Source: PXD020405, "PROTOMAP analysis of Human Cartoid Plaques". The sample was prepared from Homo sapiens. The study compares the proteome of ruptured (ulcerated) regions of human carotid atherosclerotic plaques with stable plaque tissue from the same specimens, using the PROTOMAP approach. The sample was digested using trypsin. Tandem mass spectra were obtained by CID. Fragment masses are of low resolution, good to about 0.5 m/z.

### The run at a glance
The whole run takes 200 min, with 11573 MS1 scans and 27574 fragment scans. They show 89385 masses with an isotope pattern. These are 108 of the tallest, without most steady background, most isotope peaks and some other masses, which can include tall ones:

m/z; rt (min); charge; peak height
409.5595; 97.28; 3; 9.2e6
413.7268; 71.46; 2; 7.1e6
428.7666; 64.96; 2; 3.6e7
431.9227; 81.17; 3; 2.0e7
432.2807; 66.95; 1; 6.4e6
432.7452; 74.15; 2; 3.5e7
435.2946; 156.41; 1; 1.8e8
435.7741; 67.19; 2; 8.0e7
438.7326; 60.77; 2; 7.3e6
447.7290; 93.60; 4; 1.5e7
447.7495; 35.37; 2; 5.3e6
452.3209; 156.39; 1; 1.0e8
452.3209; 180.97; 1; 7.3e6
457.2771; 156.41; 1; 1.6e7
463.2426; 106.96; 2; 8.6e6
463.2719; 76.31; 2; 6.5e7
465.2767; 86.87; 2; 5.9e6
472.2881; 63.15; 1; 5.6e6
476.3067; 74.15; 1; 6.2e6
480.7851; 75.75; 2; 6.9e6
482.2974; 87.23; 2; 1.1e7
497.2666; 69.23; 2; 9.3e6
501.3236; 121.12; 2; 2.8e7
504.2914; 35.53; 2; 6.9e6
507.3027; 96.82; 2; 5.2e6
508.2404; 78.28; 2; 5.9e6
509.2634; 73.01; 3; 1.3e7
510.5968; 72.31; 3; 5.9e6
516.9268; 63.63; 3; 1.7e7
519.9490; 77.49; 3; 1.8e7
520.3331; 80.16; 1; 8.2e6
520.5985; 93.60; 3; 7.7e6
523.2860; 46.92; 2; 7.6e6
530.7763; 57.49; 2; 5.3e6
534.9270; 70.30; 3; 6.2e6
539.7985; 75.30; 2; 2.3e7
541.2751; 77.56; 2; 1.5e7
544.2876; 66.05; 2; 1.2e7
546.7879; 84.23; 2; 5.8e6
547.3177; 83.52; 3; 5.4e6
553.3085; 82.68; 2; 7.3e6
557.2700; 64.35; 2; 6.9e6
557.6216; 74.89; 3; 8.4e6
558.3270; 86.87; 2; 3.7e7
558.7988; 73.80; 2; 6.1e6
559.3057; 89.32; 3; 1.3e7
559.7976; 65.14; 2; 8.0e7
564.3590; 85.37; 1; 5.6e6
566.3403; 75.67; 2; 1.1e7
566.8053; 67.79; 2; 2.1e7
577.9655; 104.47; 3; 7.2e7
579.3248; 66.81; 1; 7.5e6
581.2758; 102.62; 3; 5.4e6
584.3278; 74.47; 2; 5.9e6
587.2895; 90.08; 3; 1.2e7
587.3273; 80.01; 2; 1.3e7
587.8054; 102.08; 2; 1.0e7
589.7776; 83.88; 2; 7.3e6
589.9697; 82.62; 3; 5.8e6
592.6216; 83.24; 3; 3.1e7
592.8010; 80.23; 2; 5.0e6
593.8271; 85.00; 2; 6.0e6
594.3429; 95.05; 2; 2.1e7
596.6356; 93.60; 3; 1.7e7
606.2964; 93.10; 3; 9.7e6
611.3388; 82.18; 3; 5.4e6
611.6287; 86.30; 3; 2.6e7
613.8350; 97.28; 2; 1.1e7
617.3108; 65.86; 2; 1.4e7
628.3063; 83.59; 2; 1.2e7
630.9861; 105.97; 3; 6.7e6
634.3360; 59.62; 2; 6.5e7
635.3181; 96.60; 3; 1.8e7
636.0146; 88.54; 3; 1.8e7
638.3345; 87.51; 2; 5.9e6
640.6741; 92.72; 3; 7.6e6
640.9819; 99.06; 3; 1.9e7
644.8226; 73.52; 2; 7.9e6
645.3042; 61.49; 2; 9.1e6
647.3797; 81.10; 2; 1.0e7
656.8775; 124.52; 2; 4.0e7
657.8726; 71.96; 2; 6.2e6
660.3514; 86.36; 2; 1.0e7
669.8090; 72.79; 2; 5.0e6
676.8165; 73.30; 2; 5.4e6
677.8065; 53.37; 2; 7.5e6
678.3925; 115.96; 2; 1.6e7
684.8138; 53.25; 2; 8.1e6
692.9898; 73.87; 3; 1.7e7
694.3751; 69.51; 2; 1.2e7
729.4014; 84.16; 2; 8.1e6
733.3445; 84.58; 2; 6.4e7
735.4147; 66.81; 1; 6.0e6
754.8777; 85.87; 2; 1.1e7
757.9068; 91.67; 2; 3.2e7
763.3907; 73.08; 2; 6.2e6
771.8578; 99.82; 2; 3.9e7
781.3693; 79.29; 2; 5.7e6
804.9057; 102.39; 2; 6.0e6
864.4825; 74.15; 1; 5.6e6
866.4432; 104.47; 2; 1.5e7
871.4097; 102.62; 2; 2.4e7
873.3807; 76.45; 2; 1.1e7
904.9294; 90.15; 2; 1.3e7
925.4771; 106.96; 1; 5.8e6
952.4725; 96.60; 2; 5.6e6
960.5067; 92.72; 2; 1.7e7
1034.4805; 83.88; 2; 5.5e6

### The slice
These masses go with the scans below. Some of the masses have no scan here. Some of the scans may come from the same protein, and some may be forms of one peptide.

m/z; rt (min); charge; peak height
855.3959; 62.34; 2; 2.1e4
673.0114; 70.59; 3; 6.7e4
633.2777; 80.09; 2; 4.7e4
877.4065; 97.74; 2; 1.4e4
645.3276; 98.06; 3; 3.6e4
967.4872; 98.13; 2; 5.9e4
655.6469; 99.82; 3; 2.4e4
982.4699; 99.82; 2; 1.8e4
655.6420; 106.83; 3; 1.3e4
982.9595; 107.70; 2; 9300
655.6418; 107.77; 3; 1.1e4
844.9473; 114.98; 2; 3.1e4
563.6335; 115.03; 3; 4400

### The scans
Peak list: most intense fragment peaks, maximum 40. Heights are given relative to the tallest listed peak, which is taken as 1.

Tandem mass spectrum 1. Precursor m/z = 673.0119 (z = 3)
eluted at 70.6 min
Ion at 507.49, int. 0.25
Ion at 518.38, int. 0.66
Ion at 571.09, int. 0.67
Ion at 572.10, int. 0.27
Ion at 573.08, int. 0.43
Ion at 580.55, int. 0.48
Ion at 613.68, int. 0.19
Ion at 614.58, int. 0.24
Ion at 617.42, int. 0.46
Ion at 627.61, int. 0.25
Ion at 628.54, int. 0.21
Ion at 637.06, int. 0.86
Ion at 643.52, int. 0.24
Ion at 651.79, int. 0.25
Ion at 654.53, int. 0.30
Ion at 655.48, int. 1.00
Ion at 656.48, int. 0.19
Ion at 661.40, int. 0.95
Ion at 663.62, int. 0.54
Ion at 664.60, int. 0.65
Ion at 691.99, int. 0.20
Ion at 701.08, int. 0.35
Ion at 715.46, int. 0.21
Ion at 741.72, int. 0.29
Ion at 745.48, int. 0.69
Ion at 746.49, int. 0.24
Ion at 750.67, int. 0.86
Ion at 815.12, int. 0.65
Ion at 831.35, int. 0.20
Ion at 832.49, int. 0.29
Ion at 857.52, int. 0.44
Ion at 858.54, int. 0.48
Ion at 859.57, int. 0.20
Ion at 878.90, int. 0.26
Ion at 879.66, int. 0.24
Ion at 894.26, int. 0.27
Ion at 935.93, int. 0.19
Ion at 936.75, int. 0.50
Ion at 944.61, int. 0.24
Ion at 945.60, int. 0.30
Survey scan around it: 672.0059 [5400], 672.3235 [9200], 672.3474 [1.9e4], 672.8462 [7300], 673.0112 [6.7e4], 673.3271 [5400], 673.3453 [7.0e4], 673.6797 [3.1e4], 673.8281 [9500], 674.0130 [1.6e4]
Labelled peaks:
637.06	b_12^2+
750.67	b_14^2+
745.48	y_6
518.38	y_4
815.12	b_15^2+
858.54	y_7
580.55	b_11^2+
617.42	y_5
857.52	b_8
701.08	b_13^2+
894.26	y_16^2+
878.90	b_16^2+
507.49	b_10-H2O^2+
651.79	y_12^2+
944.61	b_9
746.49	y_6 13C
715.46	b_6
859.57	y_7 13C
691.99	b_13-H2O^2+
935.93	b_17^2+
Top hit: TEDKLQAASSQLQVEQNK
P(correct): 0.99
From: Filamin A-interacting protein 1-like (FILIP1L, Q4L180)

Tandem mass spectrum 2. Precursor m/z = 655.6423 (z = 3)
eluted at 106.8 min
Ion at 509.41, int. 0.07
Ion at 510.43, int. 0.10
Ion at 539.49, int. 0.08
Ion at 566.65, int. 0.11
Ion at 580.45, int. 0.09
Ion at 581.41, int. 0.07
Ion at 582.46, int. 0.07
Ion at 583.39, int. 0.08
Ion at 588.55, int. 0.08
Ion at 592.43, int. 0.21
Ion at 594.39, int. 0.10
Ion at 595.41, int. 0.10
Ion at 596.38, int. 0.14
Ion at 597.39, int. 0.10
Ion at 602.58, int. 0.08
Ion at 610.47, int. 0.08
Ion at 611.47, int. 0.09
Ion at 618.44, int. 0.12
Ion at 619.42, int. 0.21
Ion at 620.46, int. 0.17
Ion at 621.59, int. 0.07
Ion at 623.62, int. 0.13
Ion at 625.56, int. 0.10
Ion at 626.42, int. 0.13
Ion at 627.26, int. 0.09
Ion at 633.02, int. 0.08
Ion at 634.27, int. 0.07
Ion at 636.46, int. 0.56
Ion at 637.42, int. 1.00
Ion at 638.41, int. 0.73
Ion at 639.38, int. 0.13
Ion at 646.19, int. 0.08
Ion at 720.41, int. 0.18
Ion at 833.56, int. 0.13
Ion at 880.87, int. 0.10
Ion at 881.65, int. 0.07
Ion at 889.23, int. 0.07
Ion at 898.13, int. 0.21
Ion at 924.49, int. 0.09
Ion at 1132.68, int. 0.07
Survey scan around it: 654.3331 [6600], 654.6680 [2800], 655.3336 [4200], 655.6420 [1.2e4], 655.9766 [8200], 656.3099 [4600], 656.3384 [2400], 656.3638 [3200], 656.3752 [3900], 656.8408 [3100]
Labelled peaks:
898.13	y_16^2+
720.41	y_6
833.56	y_15^2+ or y_7
623.62	b_12^2+
566.65	b_11^2+
510.43	b_10^2+
1132.68	b_11
Top hit: AVEN(+0.98)GSEALM(+15.99)ILDDQTNK
P(correct): 0.55
From: Disabled homolog 2 (DAB2, P98082), if the peptide is right

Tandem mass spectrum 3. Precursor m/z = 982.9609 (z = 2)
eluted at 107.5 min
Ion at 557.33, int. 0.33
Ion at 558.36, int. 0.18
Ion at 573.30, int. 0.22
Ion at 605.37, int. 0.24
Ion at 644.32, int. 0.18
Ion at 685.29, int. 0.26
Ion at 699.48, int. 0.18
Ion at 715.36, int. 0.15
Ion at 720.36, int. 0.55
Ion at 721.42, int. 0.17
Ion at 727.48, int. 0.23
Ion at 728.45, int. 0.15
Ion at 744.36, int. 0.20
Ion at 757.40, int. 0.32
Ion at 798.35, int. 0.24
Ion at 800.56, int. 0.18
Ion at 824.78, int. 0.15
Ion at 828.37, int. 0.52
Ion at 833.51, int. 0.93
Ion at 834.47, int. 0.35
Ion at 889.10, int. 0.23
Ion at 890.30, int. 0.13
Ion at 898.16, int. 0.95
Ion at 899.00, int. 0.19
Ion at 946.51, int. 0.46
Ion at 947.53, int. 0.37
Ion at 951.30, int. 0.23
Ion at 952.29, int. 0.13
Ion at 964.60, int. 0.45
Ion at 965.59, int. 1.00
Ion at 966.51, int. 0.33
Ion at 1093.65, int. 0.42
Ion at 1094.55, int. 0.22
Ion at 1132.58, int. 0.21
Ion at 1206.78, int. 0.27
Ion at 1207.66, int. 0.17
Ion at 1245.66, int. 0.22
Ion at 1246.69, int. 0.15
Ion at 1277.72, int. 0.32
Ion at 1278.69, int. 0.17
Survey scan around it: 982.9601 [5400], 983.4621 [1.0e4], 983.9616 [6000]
Labelled peaks:
898.16	y_16^2+
833.51	y_7
720.36	y_6
946.51	y_8
1093.65	y_9
834.47	y_7 13C
1277.72	y_11
1206.78	y_10
605.37	y_5
889.10	y_16-H2O^2+
1245.66	b_12
1094.55	y_9 13C
1132.58	b_11
1207.66	y_10 13C
1278.69	y_11 13C
721.42	y_6 13C
1246.69	b_12 13C
Top hit: AVEN(+0.98)GSEALM(+15.99)ILDDQTNK
P(correct): 0.85
From: Disabled homolog 2 (DAB2, P98082)

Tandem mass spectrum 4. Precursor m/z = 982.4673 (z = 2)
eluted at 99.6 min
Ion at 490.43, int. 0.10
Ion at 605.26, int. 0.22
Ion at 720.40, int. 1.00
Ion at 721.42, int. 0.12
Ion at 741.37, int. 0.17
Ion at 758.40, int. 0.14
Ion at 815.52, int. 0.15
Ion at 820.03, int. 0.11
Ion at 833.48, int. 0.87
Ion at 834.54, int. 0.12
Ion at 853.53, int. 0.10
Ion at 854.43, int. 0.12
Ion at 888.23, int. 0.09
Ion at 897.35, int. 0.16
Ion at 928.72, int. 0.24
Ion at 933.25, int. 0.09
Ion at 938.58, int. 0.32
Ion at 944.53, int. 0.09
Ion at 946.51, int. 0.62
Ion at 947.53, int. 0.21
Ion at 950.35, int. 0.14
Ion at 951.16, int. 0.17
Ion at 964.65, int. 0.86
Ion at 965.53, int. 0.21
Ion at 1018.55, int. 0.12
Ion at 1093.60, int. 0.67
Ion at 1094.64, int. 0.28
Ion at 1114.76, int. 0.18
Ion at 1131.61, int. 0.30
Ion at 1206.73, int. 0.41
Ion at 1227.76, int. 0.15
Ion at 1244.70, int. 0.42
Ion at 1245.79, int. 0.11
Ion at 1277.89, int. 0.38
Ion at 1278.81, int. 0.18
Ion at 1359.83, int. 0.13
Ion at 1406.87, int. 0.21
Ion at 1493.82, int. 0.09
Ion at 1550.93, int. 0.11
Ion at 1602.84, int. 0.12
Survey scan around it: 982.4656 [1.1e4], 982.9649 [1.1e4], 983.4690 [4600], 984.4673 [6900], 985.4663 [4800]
Relative to scan 3, this peptide measures about 0.99 Da lighter. Shared peaks include that scan's y_5, y_6, y_7, y_8, y_9, y_10 and y_11.
Labelled peaks:
720.40	y_6
833.48	y_7
1093.60	y_9
946.51	y_8
1244.70	b_12
1206.73	y_10
1277.89	y_11
1131.61	b_11
1094.64	y_9 13C
605.26	y_5
947.53	y_8 13C
1406.87	y_12
1278.81	y_11 13C
741.37	b_8-NH3
1227.76	b_12-NH3
815.52	y_7-H2O
758.40	b_8
1359.83	b_13
834.54	y_7 13C
721.42	y_6 13C
1602.84	b_15
854.43	b_9-NH3
1018.55	b_10
1550.93	y_14
1245.79	b_12 13C
490.43	y_4
853.53	b_9-H2O
1493.82	y_13
Top hit: AVENGSEALM(+15.99)ILDDQTNK
P(correct): 0.99
From: Disabled homolog 2 (DAB2, P98082)

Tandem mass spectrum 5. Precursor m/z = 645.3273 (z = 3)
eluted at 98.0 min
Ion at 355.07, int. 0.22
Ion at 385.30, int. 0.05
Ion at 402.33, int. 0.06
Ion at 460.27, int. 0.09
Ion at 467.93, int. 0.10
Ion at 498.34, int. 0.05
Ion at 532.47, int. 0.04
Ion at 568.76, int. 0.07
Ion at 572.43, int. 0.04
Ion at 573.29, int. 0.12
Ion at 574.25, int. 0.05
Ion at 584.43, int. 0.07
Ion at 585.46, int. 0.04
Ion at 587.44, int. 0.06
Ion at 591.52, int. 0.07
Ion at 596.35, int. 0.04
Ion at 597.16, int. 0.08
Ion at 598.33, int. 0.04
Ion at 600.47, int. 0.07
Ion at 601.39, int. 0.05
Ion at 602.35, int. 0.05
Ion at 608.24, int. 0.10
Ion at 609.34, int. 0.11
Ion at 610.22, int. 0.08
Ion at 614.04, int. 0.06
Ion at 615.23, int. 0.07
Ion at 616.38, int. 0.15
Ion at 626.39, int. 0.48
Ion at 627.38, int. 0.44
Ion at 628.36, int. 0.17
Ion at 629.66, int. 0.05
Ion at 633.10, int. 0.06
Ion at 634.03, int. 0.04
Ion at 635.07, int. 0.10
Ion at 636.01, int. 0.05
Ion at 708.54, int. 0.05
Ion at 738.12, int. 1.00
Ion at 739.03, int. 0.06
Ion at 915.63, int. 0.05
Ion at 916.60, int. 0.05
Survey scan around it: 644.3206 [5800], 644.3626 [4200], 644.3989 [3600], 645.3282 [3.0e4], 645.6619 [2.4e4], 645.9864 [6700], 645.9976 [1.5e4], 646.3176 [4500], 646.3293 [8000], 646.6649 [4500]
Labelled peaks:
738.12	y_13^2+
355.07	y_6^2+
467.93	y_8^2+
460.27	b_4
708.54	y_6
385.30	y_3
498.34	y_4
532.47	y_9^2+
Top hit: GE(+14.02)C(+57.02)VPGEQEPEPILIPR
P(correct): 0.85
From: Protein AMBP (AMBP, P02760)

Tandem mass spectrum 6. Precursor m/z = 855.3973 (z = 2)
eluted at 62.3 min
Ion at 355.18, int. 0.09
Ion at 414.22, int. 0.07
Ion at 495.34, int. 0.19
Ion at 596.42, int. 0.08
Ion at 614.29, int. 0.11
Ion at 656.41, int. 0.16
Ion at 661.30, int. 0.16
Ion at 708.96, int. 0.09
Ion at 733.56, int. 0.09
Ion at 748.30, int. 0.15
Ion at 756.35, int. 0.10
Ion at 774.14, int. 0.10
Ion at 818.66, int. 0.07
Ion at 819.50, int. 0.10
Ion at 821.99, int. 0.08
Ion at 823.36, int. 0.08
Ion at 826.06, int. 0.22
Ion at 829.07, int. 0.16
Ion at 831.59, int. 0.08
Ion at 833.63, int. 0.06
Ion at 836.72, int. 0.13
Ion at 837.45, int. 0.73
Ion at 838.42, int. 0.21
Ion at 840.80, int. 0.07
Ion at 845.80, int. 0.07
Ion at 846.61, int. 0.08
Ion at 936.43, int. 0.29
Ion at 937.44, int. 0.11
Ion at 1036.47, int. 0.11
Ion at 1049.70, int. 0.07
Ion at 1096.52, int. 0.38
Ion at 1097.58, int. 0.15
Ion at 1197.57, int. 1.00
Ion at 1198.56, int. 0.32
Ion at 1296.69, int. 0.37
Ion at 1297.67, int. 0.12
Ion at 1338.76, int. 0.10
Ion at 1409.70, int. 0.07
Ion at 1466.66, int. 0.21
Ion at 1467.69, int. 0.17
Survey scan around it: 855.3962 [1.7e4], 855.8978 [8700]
Labelled peaks:
1197.57	y_10
1096.52	y_9
1296.69	y_11
1198.56	y_10 13C
936.43	y_8
1466.66	b_14
495.34	b_6-H2O
1467.69	b_14 13C
661.30	y_5
748.30	y_6
1097.58	y_9 13C
1297.67	y_11 13C
937.44	y_8 13C
614.29	b_7
1338.76	b_13
756.35	b_8-H2O
355.18	y_3-NH3
596.42	b_7-H2O
846.61	precursor-H2O^2+
831.59	y_7-H2O
1049.70	b_11
414.22	b_5
1409.70	y_12
833.63	a_9
Top hit: GGSVLVTC(+57.02)STSC(+71.04)DQPK
P(correct): 0.75
From: Intercellular adhesion molecule 1 (ICAM1, P05362), if the peptide is right

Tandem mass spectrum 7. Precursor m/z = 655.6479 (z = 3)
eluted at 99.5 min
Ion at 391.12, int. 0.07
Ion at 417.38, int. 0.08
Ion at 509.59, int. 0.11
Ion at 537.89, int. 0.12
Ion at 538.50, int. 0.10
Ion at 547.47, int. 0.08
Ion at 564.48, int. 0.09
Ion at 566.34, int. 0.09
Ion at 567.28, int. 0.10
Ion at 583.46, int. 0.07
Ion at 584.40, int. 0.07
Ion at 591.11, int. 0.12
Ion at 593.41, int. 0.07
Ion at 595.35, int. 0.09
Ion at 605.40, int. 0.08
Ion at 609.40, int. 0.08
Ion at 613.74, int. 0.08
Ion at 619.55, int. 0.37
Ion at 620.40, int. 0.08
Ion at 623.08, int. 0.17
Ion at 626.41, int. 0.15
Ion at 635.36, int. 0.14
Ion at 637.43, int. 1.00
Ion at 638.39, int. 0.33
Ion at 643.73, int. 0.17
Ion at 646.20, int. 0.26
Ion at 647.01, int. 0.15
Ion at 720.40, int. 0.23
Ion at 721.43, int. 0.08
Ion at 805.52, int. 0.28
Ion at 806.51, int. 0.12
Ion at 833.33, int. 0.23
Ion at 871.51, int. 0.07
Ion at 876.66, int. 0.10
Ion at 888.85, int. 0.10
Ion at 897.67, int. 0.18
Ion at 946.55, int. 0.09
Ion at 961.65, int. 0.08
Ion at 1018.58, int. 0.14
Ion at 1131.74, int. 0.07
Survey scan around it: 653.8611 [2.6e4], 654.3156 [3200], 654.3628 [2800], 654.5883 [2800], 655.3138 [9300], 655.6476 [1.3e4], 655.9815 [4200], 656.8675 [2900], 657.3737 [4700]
Labelled peaks:
720.40	y_6
833.33	y_7 or y_15^2+
897.67	y_16^2+
623.08	b_12^2+
1018.58	b_10
538.50	y_9-H2O^2+
566.34	b_11^2+
946.55	y_8
605.40	y_5
547.47	y_9^2+
721.43	y_6 13C
417.38	y_7^2+
1131.74	b_11
871.51	b_9
Top hit: AVENGSEALM(+15.99)ILDDQTNK selected as M+1
P(correct): 0.90
From: Disabled homolog 2 (DAB2, P98082)

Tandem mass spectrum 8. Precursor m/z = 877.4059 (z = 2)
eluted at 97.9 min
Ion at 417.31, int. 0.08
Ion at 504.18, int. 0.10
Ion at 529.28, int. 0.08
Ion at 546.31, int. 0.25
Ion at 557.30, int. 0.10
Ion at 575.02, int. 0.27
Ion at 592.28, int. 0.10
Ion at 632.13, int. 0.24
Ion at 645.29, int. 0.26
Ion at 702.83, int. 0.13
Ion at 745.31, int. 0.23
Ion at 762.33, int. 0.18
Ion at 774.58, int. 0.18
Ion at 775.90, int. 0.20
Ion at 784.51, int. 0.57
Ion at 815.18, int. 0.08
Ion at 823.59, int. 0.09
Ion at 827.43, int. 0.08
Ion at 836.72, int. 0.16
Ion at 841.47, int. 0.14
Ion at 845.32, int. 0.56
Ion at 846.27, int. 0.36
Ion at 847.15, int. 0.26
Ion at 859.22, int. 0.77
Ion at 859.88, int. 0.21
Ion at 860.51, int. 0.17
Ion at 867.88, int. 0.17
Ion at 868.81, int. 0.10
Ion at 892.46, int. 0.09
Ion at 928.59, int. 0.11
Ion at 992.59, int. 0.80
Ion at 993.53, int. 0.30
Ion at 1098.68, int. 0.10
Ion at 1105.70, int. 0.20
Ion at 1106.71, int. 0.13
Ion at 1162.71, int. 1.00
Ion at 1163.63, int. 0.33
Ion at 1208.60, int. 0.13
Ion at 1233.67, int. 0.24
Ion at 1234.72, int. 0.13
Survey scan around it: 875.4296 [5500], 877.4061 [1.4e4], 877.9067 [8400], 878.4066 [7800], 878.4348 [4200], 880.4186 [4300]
Labelled peaks:
1162.71	y_10
992.59	y_8
784.51	y_14^2+
845.32	y_7
846.27	y_7 13C
1163.63	y_10 13C
993.53	y_8 13C
645.29	y_5
546.31	y_4
1233.67	y_11
632.13	b_7-NH3
745.31	b_8-NH3
1105.70	y_9
762.33	b_8
774.58	y_6
702.83	y_13^2+
1208.60	b_12
1234.72	y_11 13C
1106.71	y_9 13C
592.28	b_6
504.18	b_5-NH3
892.46	b_9-NH3
417.31	y_3
827.43	y_7-H2O
529.28	y_4-NH3
Top hit: GEYGNAGIM(+15.99)AEVEELR
P(correct): 0.99
From: Filamin A-interacting protein 1-like (FILIP1L, Q4L180)

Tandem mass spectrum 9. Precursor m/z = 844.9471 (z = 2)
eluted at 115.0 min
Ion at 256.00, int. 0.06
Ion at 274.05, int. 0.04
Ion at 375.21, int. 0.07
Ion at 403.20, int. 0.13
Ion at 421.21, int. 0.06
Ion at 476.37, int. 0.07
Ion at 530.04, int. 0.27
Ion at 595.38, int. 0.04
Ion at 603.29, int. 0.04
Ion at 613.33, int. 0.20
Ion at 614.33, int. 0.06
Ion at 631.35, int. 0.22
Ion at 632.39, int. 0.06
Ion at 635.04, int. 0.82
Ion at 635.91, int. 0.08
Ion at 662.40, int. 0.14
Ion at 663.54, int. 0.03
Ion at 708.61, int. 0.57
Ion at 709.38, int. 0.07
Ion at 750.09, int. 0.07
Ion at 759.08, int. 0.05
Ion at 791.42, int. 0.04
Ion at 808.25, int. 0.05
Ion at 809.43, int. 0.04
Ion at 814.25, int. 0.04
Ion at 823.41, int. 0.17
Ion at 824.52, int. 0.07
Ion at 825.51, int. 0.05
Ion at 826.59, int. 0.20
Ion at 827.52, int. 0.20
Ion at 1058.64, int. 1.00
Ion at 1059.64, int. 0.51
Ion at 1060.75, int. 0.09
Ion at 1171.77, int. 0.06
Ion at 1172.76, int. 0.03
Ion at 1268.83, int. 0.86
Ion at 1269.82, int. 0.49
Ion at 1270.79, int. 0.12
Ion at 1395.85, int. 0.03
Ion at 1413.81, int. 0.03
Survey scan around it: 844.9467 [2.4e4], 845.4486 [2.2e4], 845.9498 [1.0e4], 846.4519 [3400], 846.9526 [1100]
Labelled peaks:
1058.64	y_10
1268.83	y_12
635.04	y_12^2+
708.61	y_13^2+
1059.64	y_10 13C
1269.82	y_12 13C
530.04	y_10^2+
631.35	b_6
613.33	b_6-H2O
823.41	b_8-H2O
662.40	y_6
403.20	b_4-H2O
476.37	y_4
375.21	y_3
750.09	y_14-H2O^2+
824.52	b_8-H2O 13C
632.39	b_6 13C
1171.77	y_11
256.00	b_3-H2O
421.21	b_4
759.08	y_14^2+
274.05	b_3
603.29	a_6
791.42	y_7
1172.76	y_11 13C
1395.85	b_14-H2O
663.54	y_6 13C
1413.81	b_14
Top hit: DGTFPLPIGESVTVTR
P(correct): 0.99
From: Intercellular adhesion molecule 1 (ICAM1, P05362)

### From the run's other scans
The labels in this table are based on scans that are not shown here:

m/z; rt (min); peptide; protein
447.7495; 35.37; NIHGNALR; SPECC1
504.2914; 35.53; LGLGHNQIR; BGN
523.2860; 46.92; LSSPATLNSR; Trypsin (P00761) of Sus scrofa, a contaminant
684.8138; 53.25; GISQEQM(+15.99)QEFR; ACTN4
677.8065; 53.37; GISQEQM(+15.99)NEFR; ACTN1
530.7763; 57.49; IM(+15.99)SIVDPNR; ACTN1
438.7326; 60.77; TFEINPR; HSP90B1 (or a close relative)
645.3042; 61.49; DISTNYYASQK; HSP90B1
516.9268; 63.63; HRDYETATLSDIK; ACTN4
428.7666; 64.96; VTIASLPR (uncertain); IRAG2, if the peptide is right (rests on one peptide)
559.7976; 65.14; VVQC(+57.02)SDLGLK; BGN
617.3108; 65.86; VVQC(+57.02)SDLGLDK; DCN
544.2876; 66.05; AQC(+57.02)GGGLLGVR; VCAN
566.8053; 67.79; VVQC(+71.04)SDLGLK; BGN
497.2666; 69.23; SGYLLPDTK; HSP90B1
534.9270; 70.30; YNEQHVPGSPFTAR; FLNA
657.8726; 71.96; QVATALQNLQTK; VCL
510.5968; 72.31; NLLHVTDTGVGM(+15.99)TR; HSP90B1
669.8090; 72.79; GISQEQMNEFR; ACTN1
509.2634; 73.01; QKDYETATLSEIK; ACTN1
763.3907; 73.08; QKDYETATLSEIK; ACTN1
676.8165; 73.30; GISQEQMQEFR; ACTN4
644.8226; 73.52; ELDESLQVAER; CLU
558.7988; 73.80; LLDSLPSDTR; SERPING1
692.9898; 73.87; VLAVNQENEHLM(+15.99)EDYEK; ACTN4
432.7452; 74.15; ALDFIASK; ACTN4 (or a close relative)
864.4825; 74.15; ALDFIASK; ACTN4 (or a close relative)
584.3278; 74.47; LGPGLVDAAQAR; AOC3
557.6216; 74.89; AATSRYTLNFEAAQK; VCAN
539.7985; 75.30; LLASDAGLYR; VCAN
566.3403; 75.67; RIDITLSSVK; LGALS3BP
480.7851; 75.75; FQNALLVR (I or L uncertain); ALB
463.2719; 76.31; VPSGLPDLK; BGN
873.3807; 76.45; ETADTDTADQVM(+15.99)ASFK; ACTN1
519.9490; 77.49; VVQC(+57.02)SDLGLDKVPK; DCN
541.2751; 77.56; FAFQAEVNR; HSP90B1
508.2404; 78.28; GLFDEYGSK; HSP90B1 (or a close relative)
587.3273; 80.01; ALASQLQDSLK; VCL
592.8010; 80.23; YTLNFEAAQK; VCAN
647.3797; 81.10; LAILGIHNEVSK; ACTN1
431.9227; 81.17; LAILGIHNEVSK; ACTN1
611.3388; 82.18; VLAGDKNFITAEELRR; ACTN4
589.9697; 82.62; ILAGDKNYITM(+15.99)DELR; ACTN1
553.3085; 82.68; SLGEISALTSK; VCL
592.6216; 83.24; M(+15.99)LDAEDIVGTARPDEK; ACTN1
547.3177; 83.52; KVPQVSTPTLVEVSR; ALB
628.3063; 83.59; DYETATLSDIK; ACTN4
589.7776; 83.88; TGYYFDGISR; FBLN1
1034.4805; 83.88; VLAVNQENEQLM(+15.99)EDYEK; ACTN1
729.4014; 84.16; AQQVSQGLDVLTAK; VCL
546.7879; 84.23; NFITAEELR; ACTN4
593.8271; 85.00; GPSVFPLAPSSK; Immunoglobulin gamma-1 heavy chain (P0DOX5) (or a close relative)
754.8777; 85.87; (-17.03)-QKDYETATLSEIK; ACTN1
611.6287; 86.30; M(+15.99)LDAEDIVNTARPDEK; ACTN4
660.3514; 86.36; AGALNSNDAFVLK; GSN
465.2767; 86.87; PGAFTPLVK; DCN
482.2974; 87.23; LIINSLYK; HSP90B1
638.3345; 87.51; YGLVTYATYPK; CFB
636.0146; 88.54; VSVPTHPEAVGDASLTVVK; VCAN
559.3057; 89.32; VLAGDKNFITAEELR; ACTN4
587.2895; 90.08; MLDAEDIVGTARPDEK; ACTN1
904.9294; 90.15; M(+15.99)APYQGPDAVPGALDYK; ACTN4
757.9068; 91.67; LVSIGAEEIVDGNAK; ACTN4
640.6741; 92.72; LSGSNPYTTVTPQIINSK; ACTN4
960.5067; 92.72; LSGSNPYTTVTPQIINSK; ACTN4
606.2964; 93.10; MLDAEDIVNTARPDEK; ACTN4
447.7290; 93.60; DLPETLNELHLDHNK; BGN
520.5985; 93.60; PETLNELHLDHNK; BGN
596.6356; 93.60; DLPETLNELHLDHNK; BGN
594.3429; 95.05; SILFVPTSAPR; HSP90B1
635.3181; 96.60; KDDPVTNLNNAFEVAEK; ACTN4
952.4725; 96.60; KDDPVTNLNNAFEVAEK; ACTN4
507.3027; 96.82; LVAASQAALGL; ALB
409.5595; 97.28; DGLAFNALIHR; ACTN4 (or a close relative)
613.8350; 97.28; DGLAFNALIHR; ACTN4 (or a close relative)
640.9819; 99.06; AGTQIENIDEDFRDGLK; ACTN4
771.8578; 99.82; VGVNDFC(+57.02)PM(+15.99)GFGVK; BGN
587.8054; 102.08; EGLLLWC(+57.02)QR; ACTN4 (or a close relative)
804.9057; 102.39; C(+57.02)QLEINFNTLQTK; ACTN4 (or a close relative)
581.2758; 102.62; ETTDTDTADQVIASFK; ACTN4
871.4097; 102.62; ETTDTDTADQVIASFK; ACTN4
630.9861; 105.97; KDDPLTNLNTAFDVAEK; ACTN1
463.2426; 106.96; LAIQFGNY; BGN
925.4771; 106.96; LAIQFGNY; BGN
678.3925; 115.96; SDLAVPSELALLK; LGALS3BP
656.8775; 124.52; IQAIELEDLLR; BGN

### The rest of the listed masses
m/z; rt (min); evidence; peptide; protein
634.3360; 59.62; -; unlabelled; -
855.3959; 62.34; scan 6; GGSVLVTC(+57.02)STSC(+71.04)DQPK (uncertain); ICAM1, if the peptide is right
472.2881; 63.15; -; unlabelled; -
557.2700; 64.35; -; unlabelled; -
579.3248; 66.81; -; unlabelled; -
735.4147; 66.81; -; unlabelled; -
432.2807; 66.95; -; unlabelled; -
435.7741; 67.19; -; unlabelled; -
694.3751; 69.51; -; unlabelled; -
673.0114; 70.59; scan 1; TEDKLQAASSQLQVEQNK; FILIP1L
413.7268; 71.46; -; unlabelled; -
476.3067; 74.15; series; probably a PEG-type polymer or detergent, one of a series 44.026 Da apart in neutral mass; -
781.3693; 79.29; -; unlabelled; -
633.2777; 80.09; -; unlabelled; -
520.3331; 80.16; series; probably a PEG-type polymer or detergent, one of a series 44.026 Da apart in neutral mass; -
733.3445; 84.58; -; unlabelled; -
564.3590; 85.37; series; probably a PEG-type polymer or detergent, one of a series 44.026 Da apart in neutral mass; -
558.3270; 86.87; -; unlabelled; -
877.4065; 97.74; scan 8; GEYGNAGIM(+15.99)AEVEELR; FILIP1L
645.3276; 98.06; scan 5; GE(+14.02)C(+57.02)VPGEQEPEPILIPR; AMBP
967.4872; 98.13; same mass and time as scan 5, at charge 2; GE(+14.02)C(+57.02)VPGEQEPEPILIPR; AMBP
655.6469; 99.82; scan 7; AVENGSEALM(+15.99)ILDDQTNK selected as M+1; DAB2
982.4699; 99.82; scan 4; AVENGSEALM(+15.99)ILDDQTNK; DAB2
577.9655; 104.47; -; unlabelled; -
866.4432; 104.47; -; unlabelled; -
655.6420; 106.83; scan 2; AVEN(+0.98)GSEALM(+15.99)ILDDQTNK (uncertain); DAB2, if the peptide is right
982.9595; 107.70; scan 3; AVEN(+0.98)GSEALM(+15.99)ILDDQTNK; DAB2
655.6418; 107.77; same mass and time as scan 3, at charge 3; AVEN(+0.98)GSEALM(+15.99)ILDDQTNK; DAB2
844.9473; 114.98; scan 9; DGTFPLPIGESVTVTR; ICAM1
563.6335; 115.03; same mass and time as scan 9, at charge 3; DGTFPLPIGESVTVTR; ICAM1
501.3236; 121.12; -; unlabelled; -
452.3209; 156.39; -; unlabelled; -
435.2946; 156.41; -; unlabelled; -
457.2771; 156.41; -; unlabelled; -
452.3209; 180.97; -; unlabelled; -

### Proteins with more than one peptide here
- Scans 1 and 8: 2 peptides of Filamin A-interacting protein 1-like (FILIP1L, Q4L180). These scans cover residues 361-376 and 514-531 of its 1135 residues.